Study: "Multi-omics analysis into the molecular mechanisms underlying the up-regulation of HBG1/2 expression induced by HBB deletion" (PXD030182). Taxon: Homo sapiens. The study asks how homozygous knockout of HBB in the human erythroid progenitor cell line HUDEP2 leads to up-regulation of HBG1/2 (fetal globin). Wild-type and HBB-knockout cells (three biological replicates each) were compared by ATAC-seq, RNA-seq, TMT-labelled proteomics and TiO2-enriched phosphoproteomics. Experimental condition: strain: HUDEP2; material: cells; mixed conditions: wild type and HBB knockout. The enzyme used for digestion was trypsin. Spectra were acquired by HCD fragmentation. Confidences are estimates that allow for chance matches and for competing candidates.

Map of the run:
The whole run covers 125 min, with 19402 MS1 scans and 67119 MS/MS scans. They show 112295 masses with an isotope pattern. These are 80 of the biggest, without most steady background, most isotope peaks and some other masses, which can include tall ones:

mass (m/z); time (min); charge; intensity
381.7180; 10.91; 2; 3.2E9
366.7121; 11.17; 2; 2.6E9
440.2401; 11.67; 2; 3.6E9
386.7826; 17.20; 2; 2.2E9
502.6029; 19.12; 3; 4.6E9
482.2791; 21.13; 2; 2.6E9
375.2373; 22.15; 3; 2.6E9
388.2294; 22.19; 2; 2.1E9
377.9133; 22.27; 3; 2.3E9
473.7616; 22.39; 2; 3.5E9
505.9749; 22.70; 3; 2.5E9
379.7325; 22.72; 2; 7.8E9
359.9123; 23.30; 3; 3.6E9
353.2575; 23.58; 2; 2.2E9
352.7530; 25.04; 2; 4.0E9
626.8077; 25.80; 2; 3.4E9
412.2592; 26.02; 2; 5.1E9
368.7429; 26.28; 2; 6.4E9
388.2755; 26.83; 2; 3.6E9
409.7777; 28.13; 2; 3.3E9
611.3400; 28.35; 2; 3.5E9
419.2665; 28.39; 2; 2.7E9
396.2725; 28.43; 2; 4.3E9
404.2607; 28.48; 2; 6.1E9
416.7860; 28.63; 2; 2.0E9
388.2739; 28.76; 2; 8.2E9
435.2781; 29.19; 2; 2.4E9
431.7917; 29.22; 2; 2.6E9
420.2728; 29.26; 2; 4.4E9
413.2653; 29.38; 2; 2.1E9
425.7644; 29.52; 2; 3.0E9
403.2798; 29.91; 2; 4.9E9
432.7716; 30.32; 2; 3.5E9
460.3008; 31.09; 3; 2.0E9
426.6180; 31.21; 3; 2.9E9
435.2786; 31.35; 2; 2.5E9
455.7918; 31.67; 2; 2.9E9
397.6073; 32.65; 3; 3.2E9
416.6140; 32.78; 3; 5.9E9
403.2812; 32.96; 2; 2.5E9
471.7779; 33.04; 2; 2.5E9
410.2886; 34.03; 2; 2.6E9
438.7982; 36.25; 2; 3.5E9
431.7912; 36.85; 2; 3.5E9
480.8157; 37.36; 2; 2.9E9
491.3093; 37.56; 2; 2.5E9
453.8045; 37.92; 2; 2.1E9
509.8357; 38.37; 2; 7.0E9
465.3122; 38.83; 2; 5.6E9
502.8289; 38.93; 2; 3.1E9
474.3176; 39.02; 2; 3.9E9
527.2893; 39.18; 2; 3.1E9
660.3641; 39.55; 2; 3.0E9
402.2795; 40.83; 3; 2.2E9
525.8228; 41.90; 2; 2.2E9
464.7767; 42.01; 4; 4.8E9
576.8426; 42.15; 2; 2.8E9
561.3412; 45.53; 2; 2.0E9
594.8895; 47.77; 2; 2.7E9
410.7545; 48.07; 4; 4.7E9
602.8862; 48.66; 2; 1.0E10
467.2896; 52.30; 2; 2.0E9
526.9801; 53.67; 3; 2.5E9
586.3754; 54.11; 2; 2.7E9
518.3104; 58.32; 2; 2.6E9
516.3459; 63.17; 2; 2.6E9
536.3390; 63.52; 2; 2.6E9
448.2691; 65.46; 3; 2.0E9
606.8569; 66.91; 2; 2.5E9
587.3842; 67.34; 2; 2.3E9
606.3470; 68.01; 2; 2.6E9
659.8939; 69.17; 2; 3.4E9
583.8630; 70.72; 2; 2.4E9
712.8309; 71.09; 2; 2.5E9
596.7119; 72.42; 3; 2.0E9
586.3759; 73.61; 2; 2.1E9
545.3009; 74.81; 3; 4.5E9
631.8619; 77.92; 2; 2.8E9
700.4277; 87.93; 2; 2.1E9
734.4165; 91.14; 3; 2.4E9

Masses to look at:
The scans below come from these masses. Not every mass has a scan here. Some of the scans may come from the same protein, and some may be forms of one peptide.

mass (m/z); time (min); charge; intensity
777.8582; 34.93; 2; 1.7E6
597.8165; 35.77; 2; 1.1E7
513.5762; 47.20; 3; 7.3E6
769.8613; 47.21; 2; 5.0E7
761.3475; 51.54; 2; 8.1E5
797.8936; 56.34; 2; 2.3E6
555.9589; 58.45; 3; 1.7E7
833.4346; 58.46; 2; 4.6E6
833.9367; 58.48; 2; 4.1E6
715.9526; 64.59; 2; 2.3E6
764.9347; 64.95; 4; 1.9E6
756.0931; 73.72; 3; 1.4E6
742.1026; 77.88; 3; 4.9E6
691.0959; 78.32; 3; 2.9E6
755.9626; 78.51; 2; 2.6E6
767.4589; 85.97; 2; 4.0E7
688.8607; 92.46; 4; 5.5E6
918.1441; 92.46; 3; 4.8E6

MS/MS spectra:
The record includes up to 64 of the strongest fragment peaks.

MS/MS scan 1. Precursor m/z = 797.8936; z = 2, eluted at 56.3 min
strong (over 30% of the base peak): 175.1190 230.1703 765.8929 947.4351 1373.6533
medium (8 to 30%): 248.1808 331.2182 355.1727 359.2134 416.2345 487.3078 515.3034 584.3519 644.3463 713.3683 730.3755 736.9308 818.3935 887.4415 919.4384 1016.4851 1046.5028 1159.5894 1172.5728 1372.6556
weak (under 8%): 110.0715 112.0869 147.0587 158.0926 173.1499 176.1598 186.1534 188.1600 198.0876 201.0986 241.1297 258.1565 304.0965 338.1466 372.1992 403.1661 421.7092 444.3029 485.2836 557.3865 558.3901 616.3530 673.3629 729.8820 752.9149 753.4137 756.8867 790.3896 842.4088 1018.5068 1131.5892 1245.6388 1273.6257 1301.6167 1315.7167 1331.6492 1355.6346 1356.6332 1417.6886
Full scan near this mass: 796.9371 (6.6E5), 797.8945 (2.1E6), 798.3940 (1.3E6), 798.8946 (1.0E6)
First choice: [+229.1629]-EGVEC[+71.0371]EVINM[+15.9949]R, 90%
Source protein: Pyruvate dehydrogenase E1 component subunit beta, mitochondrial (PDHB, P11177)
Interpreted peaks: {"112.0869": "imm. R-17", "158.0926": "y1-17", "175.1190": "y1", "230.1703": "tag ion", "258.1565": "y2-64", "331.2182": "a1", "359.2134": "b1", "372.1992": "y3-64", "403.1661": "int(VEC[+71.0371])", "416.2345": "b2", "485.2836": "y4-64", "487.3078": "a3", "515.3034": "b3", "584.3519": "y5-64", "616.3530": "a4", "644.3463": "b4", "765.8929": "prec-64^2+", "818.3935": "b5", "887.4415": "y7-64", "919.4384": "a6", "947.4351": "b6", "1016.4851": "y8-64", "1018.5068": "a7", "1046.5028": "b7", "1131.5892": "a8", "1159.5894": "b8", "1172.5728": "y10-64", "1245.6388": "a9", "1273.6257": "b9"}

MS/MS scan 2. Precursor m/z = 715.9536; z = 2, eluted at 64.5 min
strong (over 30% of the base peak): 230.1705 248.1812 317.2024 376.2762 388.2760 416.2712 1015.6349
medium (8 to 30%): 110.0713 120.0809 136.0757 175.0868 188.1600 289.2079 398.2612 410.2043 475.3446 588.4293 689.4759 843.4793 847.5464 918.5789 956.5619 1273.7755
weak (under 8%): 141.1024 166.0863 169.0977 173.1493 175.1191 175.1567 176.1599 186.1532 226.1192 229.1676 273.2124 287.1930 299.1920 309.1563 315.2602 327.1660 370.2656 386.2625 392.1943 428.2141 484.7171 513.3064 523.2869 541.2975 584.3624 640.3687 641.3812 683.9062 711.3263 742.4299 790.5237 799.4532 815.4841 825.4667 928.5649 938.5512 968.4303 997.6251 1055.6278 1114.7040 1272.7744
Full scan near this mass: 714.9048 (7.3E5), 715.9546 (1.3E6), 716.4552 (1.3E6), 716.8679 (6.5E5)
First choice: (+229.16)-SVPAGTTIVK(+229.16), 99%
Source protein: Host cell factor 1 (HCFC1, P51610)
Interpreted peaks: {"141.1024": "int(PA-28)", "169.0977": "int(PA)", "226.1192": "int(PAG)", "230.1705": "tag ion", "289.2079": "a1", "317.2024": "b1", "327.1660": "int(PAGT)", "376.2762": "y1", "388.2760": "a2", "398.2612": "b2-18", "416.2712": "b2", "428.2141": "int(PAGTT)", "475.3446": "y2", "541.2975": "int(PAGTTI)", "584.3624": "b4", "588.4293": "y3", "641.3812": "b5", "689.4759": "y4", "742.4299": "b6", "790.5237": "y5", "815.4841": "a7", "825.4667": "b7-18", "843.4793": "b7", "847.5464": "y6", "918.5789": "y7", "928.5649": "a8", "938.5512": "b8-18", "956.5619": "b8", "997.6251": "y8-18", "1015.6349": "y8", "1055.6278": "b9", "1114.7040": "y9"}

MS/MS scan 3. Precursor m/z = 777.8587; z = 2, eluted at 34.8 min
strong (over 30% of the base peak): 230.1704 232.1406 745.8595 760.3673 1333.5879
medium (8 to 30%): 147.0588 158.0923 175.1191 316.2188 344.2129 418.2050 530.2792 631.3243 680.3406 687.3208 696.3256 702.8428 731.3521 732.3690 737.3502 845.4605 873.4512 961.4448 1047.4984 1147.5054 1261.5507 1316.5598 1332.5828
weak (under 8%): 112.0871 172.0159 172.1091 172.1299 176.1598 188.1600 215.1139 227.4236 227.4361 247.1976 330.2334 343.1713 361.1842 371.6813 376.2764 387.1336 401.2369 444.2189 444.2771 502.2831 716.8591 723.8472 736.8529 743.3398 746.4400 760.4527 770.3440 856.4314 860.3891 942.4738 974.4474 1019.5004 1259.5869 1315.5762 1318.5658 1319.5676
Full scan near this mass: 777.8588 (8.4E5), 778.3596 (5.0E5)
First choice: [+229.1629]-NGETELC[+71.0371]M[+15.9949]EGR, 90%
Source protein: Activator of 90 kDa heat shock protein ATPase homolog 1 (AHSA1, O95433)
Interpreted peaks: {"112.0871": "imm. R-17", "158.0923": "y1-17", "175.1191": "y1", "215.1139": "y2-17", "230.1704": "tag ion", "232.1406": "y2", "316.2188": "a1", "343.1713": "y3-18", "344.2129": "b1", "361.1842": "y3", "401.2369": "b2", "444.2189": "y4-64", "502.2831": "a3", "530.2792": "b3", "631.3243": "b4", "731.3521": "y6-64", "732.3690": "a5", "743.3398": "b5-17", "745.8595": "prec-64^2+", "760.3673": "b5", "845.4605": "a6", "856.4314": "b6-17", "860.3891": "y7-64", "873.4512": "b6", "961.4448": "y8-64", "1019.5004": "a7", "1047.4984": "b7", "1147.5054": "y10-64"}

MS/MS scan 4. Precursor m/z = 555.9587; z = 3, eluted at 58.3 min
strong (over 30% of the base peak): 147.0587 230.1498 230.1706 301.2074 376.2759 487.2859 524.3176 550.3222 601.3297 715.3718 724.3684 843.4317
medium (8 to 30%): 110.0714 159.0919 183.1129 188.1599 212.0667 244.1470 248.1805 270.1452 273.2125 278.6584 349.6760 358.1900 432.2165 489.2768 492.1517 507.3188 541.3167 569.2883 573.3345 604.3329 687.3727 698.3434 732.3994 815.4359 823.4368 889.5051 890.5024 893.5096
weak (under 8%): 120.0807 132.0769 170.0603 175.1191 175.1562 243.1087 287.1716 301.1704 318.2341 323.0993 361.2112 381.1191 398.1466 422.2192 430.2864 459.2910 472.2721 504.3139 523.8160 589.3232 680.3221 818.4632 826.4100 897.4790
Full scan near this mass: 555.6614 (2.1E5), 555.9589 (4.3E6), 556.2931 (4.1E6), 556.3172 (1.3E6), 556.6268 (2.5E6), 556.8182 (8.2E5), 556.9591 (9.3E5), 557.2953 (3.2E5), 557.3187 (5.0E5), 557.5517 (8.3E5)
First choice: [+229.1629]-AWNNQVC[+71.0371]C[+71.0371]K[+229.1629], 90%
Source protein: Host cell factor 1 (HCFC1, P51610)
Interpreted peaks: {"159.0919": "imm. W", "230.1706": "tag ion", "243.1087": "int(NQ)", "273.2125": "a1", "301.2074": "b1", "376.2759": "y1", "459.2910": "a2", "487.2859": "b2", "550.3222": "y2", "573.3345": "a3", "601.3297": "b3", "687.3727": "a4", "698.3434": "b4-17", "715.3718": "b4", "724.3684": "y3", "815.4359": "a5", "823.4368": "y4", "826.4100": "b5-17", "843.4317": "b5"}

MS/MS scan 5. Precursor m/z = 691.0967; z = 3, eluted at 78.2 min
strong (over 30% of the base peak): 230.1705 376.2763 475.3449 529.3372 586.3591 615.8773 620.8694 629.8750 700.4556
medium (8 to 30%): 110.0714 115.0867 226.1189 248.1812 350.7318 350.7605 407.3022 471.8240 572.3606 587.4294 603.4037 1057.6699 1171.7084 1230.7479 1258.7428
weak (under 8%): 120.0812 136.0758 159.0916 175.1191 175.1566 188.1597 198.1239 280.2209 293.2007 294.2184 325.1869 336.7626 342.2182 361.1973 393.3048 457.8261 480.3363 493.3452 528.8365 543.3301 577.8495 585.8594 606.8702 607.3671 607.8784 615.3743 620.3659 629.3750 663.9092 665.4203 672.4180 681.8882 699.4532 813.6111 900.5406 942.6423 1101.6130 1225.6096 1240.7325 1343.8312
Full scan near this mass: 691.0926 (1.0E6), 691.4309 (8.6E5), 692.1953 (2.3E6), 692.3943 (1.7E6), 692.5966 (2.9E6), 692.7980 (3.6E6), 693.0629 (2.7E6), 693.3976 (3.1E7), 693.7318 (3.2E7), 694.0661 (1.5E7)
First choice: (+229.16)-K(+229.16)ILEDNSIPQVK(+229.16), 99%
Source protein: Pyruvate dehydrogenase E1 component subunit beta, mitochondrial (PDHB, P11177)
Interpreted peaks: {"198.1239": "int(PQ-28)", "226.1189": "int(PQ)", "230.1705": "tag ion", "294.2184": "b1^2+", "325.1869": "int(PQV)", "342.2182": "y4-17^2+", "350.7318": "y4^2+", "350.7605": "b2^2+", "376.2763": "y1", "407.3022": "b3^2+", "471.8240": "b4^2+", "475.3449": "y2", "529.3372": "b5^2+", "577.8495": "b6-17^2+", "586.3591": "b6^2+", "587.4294": "b1", "603.4037": "y3", "620.8694": "b7-18^2+", "629.8750": "b7^2+", "700.4556": "y4", "942.6423": "b4", "1057.6699": "b5", "1171.7084": "b6", "1230.7479": "a7", "1240.7325": "b7-18", "1258.7428": "b7"}

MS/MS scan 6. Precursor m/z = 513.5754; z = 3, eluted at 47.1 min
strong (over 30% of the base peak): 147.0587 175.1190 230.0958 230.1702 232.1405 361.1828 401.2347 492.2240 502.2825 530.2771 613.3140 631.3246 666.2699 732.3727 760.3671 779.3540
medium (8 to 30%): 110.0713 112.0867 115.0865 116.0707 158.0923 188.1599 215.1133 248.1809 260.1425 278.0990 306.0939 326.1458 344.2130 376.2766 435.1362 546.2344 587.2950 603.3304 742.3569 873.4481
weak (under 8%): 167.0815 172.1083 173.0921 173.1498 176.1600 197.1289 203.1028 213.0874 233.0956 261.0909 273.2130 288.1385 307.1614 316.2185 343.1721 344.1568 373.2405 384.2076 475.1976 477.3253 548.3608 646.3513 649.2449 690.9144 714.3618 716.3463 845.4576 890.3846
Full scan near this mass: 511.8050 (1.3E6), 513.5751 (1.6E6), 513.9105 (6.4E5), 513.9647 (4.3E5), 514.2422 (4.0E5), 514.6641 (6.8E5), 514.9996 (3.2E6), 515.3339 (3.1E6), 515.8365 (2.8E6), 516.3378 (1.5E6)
Compared with scan 3, the neutral mass is about 16.00 Da lighter. Shared peaks include scan 3's b2, b3, b4, b5, b6, y1, y2 and y3.
First choice: [+229.1629]-NGETELC[+71.0371]MEGR, 90%
Source protein: Activator of 90 kDa heat shock protein ATPase homolog 1 (AHSA1, O95433)
Interpreted peaks: {"112.0867": "imm. R-17", "158.0923": "y1-17", "175.1190": "y1", "215.1133": "y2-17", "230.1702": "tag ion", "232.1405": "y2", "233.0956": "int(ME-28)", "260.1425": "int(LC[+71.0371]-28)", "261.0909": "int(ME)", "278.0990": "int(C[+71.0371]M-28)", "288.1385": "int(LC[+71.0371])", "306.0939": "int(C[+71.0371]M)", "316.2185": "a1", "343.1721": "y3-18", "344.1568": "y3-17", "344.2130": "b1", "361.1828": "y3", "373.2405": "a2", "384.2076": "b2-17", "401.2347": "b2", "435.1362": "int(C[+71.0371]ME)", "475.1976": "y4-17", "492.2240": "y4", "502.2825": "a3", "530.2771": "b3", "603.3304": "a4", "613.3140": "b4-18", "631.3246": "b4", "649.2449": "y5-17", "666.2699": "y5", "732.3727": "a5", "742.3569": "b5-18", "760.3671": "b5", "779.3540": "y6", "845.4576": "a6", "873.4481": "b6", "890.3846": "y7-18"}

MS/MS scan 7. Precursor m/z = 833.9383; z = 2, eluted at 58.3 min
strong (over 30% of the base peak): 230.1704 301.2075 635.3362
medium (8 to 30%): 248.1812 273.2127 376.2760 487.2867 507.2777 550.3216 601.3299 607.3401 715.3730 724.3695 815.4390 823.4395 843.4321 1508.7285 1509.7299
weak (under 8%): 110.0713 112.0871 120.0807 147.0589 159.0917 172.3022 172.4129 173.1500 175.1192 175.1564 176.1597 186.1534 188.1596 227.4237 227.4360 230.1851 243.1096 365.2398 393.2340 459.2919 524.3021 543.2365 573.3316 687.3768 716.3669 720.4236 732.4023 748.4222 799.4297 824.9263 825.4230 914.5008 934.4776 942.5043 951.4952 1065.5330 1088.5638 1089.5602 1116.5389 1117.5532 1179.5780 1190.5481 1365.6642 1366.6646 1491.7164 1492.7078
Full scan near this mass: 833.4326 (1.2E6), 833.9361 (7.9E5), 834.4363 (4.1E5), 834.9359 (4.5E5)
First choice: [+229.1629]-AWNNQVC[+71.0371]C[+71.0371]K[+229.1629] isolated at M+1, 90%
Source protein: Host cell factor 1 (HCFC1, P51610)
Interpreted peaks: {"159.0917": "imm. W", "230.1704": "tag ion", "243.1096": "int(NQ)", "273.2127": "a1", "301.2075": "b1", "376.2760": "y1", "459.2919": "a2", "487.2867": "b2", "550.3216": "y2", "573.3316": "a3", "601.3299": "b3", "687.3768": "a4", "715.3730": "b4", "724.3695": "y3", "815.4390": "a5", "823.4395": "y4", "824.9263": "prec-17^2+", "825.4230": "b5-18", "843.4321": "b5", "914.5008": "a6", "934.4776": "y5-17", "942.5043": "b6", "951.4952": "y5", "1065.5330": "y6", "1116.5389": "b7", "1179.5780": "y7", "1365.6642": "y8", "1366.6646": "y8 M+1"}

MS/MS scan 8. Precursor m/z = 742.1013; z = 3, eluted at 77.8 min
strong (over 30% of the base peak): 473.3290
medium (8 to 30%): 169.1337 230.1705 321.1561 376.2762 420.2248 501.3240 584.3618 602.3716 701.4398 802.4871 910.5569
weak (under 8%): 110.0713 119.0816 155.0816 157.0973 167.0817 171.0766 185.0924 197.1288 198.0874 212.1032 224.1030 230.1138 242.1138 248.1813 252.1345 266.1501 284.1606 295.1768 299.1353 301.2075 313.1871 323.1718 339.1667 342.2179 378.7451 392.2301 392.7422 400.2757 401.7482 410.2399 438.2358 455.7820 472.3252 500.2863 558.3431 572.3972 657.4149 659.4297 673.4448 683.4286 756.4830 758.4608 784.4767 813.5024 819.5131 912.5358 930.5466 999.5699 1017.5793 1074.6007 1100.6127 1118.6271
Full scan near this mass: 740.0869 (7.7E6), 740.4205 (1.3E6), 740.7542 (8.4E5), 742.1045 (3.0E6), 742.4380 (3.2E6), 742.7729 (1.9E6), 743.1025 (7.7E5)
First choice: (+229.16)-AVTTVTQSTPVPGPSVPK(+229.16), 99%
Source protein: a variant or close relative of Host cell factor 1 (HCFC1, P51610)
Interpreted peaks: {"155.0816": "int(PG)", "157.0973": "int(PS-28)", "167.0817": "int(PS-18)", "169.1337": "int(PV-28)", "185.0924": "int(PS)", "197.1288": "int(PV)", "212.1032": "int(TQ-18)", "224.1030": "int(GPS-18)", "230.1138": "int(TQ)", "230.1705": "tag ion", "242.1138": "int(GPS)", "252.1345": "int(PGP)", "266.1501": "int(PSV-18)", "284.1606": "int(PSV)", "301.2075": "b1", "339.1667": "int(PGPS)", "376.2762": "y1", "378.7451": "y5^2+", "400.2757": "b2", "438.2358": "int(PGPSV)", "455.7820": "y7^2+", "473.3290": "y2", "501.3240": "b3", "572.3972": "y3", "584.3618": "b4-18", "602.3716": "b4", "659.4297": "y4", "673.4448": "a5", "683.4286": "b5-18", "701.4398": "b5", "756.4830": "y5", "784.4767": "b6-18", "802.4871": "b6", "813.5024": "y6", "910.5569": "y7", "912.5358": "b7-18", "930.5466": "b7", "999.5699": "b8-18", "1017.5793": "b8", "1100.6127": "b9-18", "1118.6271": "b9"}

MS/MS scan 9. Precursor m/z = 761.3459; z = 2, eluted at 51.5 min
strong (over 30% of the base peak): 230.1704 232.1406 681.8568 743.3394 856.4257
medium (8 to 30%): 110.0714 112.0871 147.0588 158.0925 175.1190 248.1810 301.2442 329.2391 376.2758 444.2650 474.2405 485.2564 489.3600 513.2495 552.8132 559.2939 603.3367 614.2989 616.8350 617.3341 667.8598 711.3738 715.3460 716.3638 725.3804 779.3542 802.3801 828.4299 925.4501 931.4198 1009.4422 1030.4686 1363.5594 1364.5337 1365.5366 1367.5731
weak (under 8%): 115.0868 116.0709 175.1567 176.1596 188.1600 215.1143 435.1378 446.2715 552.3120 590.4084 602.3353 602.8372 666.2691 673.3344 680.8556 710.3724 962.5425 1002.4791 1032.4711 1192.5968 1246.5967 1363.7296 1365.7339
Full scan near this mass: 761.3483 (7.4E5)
First choice: [+229.1629]-N[-17.0265]GETELC[+71.0371]MEGR, 40%
Source protein: Activator of 90 kDa heat shock protein ATPase homolog 1 (AHSA1, O95433), if the peptide is right
Interpreted peaks: {"112.0871": "imm. R-17", "158.0925": "y1-17", "175.1190": "y1", "215.1143": "y2-17", "230.1704": "tag ion", "232.1406": "y2", "435.1378": "int(C[+71.0371]ME)", "485.2564": "a3", "513.2495": "b3", "614.2989": "b4", "666.2691": "y5", "715.3460": "a5", "743.3394": "b5", "779.3542": "y6", "828.4299": "a6", "856.4257": "b6", "1002.4791": "a7", "1009.4422": "y8", "1030.4686": "b7"}

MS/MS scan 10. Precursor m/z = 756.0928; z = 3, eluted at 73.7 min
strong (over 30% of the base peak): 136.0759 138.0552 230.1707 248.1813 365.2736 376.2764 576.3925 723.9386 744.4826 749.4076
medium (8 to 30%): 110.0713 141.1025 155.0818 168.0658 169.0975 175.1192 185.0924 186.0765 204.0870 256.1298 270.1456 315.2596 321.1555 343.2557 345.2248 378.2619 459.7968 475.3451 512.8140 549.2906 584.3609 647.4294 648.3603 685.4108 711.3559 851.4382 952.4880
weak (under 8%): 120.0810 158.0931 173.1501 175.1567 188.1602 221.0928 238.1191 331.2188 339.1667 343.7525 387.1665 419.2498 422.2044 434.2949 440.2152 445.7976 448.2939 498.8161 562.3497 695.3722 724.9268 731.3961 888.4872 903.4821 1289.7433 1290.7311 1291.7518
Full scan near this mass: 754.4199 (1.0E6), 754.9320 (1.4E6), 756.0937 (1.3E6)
First choice: no peptide assigned

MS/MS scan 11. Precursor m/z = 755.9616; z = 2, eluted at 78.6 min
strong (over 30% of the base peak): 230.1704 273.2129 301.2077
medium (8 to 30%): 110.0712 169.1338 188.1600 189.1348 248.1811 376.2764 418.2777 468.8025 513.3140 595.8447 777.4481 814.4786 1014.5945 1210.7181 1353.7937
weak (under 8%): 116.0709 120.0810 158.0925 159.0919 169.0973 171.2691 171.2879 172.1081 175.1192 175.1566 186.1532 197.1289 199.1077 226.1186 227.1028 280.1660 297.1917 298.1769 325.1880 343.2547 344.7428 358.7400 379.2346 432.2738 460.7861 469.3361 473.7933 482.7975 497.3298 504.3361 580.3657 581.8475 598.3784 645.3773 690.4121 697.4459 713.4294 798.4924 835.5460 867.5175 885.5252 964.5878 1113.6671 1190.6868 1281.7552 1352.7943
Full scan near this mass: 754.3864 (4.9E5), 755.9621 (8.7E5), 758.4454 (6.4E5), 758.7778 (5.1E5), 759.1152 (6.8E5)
First choice: (+229.16)-APVTVTSLPAGVR(+14.02), 90%
Source protein: Host cell factor 1 (HCFC1, P51610)
Interpreted peaks: {"172.1081": "y1-17", "189.1348": "y1", "226.1186": "int(PAG)", "230.1704": "tag ion", "273.2129": "a1", "280.1660": "int(PVT-18)", "298.1769": "int(PVT)", "301.2077": "b1", "325.1880": "int(PAGV)", "469.3361": "a3", "497.3298": "b3", "513.3140": "y5", "580.3657": "b4-18", "598.3784": "b4", "697.4459": "b5", "713.4294": "y7", "798.4924": "b6", "814.4786": "y8", "867.5175": "b7-18", "885.5252": "b7", "1014.5945": "y10", "1113.6671": "y11", "1210.7181": "y12"}

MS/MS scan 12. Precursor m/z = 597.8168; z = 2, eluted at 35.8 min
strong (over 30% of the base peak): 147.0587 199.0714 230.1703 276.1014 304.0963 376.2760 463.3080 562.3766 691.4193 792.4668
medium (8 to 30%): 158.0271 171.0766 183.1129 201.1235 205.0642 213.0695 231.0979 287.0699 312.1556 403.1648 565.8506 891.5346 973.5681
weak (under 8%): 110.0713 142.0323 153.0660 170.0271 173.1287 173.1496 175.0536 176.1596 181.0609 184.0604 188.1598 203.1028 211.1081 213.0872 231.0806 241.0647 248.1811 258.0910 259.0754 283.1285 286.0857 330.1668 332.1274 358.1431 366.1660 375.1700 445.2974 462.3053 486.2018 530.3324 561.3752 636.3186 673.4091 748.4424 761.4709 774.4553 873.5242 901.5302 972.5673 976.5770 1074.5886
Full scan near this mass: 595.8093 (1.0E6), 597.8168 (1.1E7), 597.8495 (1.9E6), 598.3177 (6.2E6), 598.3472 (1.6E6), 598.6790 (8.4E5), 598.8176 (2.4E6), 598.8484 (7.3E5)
First choice: C[+71.0371]EVTEVSK[+229.1629], 90%
Source protein: Activator of 90 kDa heat shock protein ATPase homolog 1 (AHSA1, O95433)
Interpreted peaks: {"147.0587": "a1", "173.1287": "int(VT-28)", "183.1129": "int(VT-18)", "201.1235": "int(VT)", "203.1028": "int(TE-28)", "213.0872": "int(TE-18)", "230.1703": "tag ion", "231.0979": "int(TE)", "276.1014": "a2", "286.0857": "b2-18", "304.0963": "b2", "312.1556": "int(EVT-18)", "330.1668": "int(EVT)", "375.1700": "a3", "376.2760": "y1", "403.1648": "b3", "445.2974": "y2-18", "463.3080": "y2", "486.2018": "b4-18", "562.3766": "y3", "673.4091": "y4-18", "691.4193": "y4", "774.4553": "y5-18", "792.4668": "y5", "873.5242": "y6-18", "891.5346": "y6"}

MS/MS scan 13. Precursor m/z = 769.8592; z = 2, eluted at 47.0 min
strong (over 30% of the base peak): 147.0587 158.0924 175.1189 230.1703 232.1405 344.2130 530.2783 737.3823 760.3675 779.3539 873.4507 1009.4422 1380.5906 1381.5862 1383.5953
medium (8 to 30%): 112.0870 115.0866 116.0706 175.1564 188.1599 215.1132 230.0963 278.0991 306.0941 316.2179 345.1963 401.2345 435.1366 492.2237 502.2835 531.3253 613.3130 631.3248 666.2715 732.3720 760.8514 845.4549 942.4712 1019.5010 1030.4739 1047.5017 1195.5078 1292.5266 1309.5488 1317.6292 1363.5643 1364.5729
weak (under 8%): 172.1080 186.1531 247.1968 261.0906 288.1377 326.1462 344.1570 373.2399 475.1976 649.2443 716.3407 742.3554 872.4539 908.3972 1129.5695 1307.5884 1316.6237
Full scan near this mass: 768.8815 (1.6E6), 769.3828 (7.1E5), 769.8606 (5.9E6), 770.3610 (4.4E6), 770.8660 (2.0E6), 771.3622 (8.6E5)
Same neutral mass as scan 6, at another charge and at about the same time. The peaks in common include that scan's b4, b5, b6, y1, y2, y4, y5 and y6.
First choice: [+229.1629]-NGETELC[+71.0371]MEGR, 90%
Source protein: Activator of 90 kDa heat shock protein ATPase homolog 1 (AHSA1, O95433)
Interpreted peaks: {"112.0870": "imm. R-17", "158.0924": "y1-17", "175.1189": "y1", "215.1132": "y2-17", "230.1703": "tag ion", "232.1405": "y2", "261.0906": "int(ME)", "278.0991": "int(C[+71.0371]M-28)", "288.1377": "int(LC[+71.0371])", "306.0941": "int(C[+71.0371]M)", "316.2179": "a1", "344.1570": "y3-17", "344.2130": "b1", "373.2399": "a2", "401.2345": "b2", "435.1366": "int(C[+71.0371]ME)", "475.1976": "y4-17", "492.2237": "y4", "502.2835": "a3", "530.2783": "b3", "613.3130": "b4-18", "631.3248": "b4", "649.2443": "y5-17", "666.2715": "y5", "732.3720": "a5", "742.3554": "b5-18", "760.3675": "b5", "760.8514": "prec-18^2+", "779.3539": "y6", "845.4549": "a6", "873.4507": "b6", "908.3972": "y7", "1009.4422": "y8", "1019.5010": "a7", "1030.4739": "b7-17", "1047.5017": "b7", "1195.5078": "y10", "1307.5884": "b9"}

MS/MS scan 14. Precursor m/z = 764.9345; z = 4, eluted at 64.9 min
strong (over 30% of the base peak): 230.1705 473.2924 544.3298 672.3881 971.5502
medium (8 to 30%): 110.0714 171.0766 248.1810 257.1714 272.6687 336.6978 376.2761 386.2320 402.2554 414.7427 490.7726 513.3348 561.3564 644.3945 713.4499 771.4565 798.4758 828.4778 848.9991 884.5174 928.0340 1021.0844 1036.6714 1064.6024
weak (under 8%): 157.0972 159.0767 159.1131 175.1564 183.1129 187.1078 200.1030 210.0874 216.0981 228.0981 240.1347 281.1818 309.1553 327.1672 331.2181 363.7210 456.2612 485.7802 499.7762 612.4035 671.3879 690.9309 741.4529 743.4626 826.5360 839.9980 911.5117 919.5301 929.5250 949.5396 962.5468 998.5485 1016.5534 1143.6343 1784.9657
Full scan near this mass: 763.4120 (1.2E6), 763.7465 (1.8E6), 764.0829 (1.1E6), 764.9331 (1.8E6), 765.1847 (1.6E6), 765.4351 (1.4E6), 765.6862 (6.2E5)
First choice: (+229.16)-TAAAQVGTSVSSATNTSTRPIITVHK(+229.16), 99%
Source protein: Host cell factor 1 (HCFC1, P51610)
Interpreted peaks: {"110.0714": "imm. H", "157.0972": "int(VG)", "159.0767": "int(GT)", "159.1131": "int(SV-28)", "187.1078": "int(SV)", "200.1030": "int(AQ)", "216.0981": "int(TN)", "230.1705": "tag ion", "257.1714": "y2^2+", "331.2181": "b1", "376.2761": "y1", "402.2554": "b2", "473.2924": "b3", "513.3348": "y2", "544.3298": "b4", "612.4035": "y3", "644.3945": "a5", "672.3881": "b5", "690.9309": "y10^2+", "713.4499": "y4", "741.4529": "y11^2+", "743.4626": "a6", "771.4565": "b6", "798.4758": "y12^2+", "826.5360": "y5", "828.4778": "b7", "839.9980": "y13-18^2+", "848.9991": "y13^2+", "884.5174": "y14^2+", "911.5117": "b8-18", "928.0340": "y15^2+", "929.5250": "b8", "962.5468": "y16-18^2+", "971.5502": "y16^2+", "998.5485": "b9-18", "1016.5534": "b9", "1021.0844": "y17^2+", "1036.6714": "y7", "1064.6024": "y18^2+", "1143.6343": "y20^2+"}

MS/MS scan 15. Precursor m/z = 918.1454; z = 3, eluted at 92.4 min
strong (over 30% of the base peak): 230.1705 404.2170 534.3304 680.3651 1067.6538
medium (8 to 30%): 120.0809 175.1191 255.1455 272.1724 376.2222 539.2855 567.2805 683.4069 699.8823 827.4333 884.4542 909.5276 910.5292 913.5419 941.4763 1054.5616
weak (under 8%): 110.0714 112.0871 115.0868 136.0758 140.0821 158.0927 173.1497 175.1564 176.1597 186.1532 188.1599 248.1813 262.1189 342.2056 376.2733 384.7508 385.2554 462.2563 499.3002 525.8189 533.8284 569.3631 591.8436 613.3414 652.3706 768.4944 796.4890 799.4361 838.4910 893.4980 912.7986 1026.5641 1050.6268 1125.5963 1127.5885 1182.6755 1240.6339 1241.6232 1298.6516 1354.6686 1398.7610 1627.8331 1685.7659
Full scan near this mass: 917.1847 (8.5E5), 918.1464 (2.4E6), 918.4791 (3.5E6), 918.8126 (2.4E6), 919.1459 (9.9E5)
First choice: [+229.1629]-C[+71.0371]YLFGGLANDSEDPK[+229.1629]NNIPR, 90%
Source protein: Host cell factor 1 (HCFC1, P51610)
Interpreted peaks: {"112.0871": "imm. R-17", "120.0809": "imm. F", "136.0758": "imm. Y", "158.0927": "y1-17", "175.1191": "y1", "230.1705": "tag ion", "255.1455": "y2-17", "262.1189": "int(FGG)", "272.1724": "y2", "376.2222": "a1", "385.2554": "y3", "404.2170": "b1", "499.3002": "y4", "525.8189": "y7-17^2+", "534.3304": "y7^2+", "539.2855": "a2", "567.2805": "b2", "569.3631": "int(PK[+229.1629]N)", "591.8436": "y8^2+", "613.3414": "y5", "652.3706": "a3", "680.3651": "b3", "683.4069": "int(PK[+229.1629]NN)", "699.8823": "y10^2+", "796.4890": "int(PK[+229.1629]NNI)", "799.4361": "a4", "827.4333": "b4", "884.4542": "b5", "941.4763": "b6", "1026.5641": "a7", "1050.6268": "y7-17", "1054.5616": "b7", "1067.6538": "y7", "1125.5963": "b8", "1182.6755": "y8", "1354.6686": "b10", "1398.7610": "y10", "1627.8331": "y12", "1685.7659": "b13"}

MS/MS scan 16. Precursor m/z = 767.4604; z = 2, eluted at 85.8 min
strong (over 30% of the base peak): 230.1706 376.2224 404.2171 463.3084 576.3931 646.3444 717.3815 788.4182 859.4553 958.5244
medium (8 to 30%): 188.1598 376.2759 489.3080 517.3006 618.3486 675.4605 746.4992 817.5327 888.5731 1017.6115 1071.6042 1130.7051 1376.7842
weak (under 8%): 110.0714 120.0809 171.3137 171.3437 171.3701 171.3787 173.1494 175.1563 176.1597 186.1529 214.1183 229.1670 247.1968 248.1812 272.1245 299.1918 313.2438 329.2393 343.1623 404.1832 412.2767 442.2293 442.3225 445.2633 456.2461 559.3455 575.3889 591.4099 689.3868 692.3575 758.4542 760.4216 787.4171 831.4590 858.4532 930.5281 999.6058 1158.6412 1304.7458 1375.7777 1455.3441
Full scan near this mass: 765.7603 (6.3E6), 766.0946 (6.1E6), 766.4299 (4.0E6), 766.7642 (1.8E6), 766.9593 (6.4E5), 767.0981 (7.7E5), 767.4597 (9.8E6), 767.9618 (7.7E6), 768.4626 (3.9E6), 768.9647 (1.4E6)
First choice: [+229.1629]-C[+71.0371]LEAAAVLSK[+229.1629], 90%
Source protein: Pyruvate dehydrogenase E1 component subunit beta, mitochondrial (PDHB, P11177)
Interpreted peaks: {"214.1183": "int(AAA)", "230.1706": "tag ion", "272.1245": "int(EAA)", "343.1623": "int(EAAA)", "376.2224": "a1", "376.2759": "y1", "404.2171": "b1", "463.3084": "y2", "489.3080": "a2", "517.3006": "b2", "576.3931": "y3", "618.3486": "a3", "646.3444": "b3", "675.4605": "y4", "689.3868": "a4", "717.3815": "b4", "746.4992": "y5", "758.4542": "prec-18^2+", "760.4216": "a5", "788.4182": "b5", "817.5327": "y6", "831.4590": "a6", "859.4553": "b6", "888.5731": "y7", "930.5281": "a7", "958.5244": "b7", "999.6058": "y8-18", "1017.6115": "y8", "1071.6042": "b8", "1130.7051": "y9", "1158.6412": "b9"}

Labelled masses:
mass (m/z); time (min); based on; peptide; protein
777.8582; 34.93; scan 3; [+229.1629]-NGETELC[+71.0371]M[+15.9949]EGR; AHSA1
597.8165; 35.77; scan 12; C[+71.0371]EVTEVSK[+229.1629]; AHSA1
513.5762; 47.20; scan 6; [+229.1629]-NGETELC[+71.0371]MEGR; AHSA1
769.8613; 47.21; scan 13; [+229.1629]-NGETELC[+71.0371]MEGR; AHSA1
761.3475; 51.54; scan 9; [+229.1629]-N[-17.0265]GETELC[+71.0371]MEGR (only a guess); AHSA1, if the peptide is right
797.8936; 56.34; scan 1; [+229.1629]-EGVEC[+71.0371]EVINM[+15.9949]R; PDHB
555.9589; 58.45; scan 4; [+229.1629]-AWNNQVC[+71.0371]C[+71.0371]K[+229.1629]; HCFC1
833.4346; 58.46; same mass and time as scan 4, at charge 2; [+229.1629]-AWNNQVC[+71.0371]C[+71.0371]K[+229.1629]; HCFC1
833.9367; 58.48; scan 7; [+229.1629]-AWNNQVC[+71.0371]C[+71.0371]K[+229.1629] isolated at M+1; HCFC1
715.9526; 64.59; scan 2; (+229.16)-SVPAGTTIVK(+229.16); HCFC1
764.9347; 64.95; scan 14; (+229.16)-TAAAQVGTSVSSATNTSTRPIITVHK(+229.16); HCFC1
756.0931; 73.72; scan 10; unknown; -
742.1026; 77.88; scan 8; (+229.16)-AVTTVTQSTPVPGPSVPK(+229.16); a variant or close relative of HCFC1
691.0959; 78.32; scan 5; (+229.16)-K(+229.16)ILEDNSIPQVK(+229.16); PDHB
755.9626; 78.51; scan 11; (+229.16)-APVTVTSLPAGVR(+14.02); HCFC1
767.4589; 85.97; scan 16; [+229.1629]-C[+71.0371]LEAAAVLSK[+229.1629]; PDHB
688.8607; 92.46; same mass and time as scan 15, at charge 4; [+229.1629]-C[+71.0371]YLFGGLANDSEDPK[+229.1629]NNIPR; HCFC1
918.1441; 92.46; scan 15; [+229.1629]-C[+71.0371]YLFGGLANDSEDPK[+229.1629]NNIPR; HCFC1

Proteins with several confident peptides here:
- Scans 1, 5 and 16: 3 peptides of Pyruvate dehydrogenase E1 component subunit beta, mitochondrial (PDHB, P11177). These scans cover residues 249-269 and 336-347 of its 359 residues.
- Scans 2, 4, 7, 8, 11, 14 and 15: 6 peptides of Host cell factor 1 (HCFC1, P51610) or of its close relatives.
- Scans 3, 6, 12 and 13: 2 peptides of Activator of 90 kDa heat shock protein ATPase homolog 1 (AHSA1, O95433). These scans cover residues 56-63 and 295-305 of its 338 residues. Scan 9 may belong here too.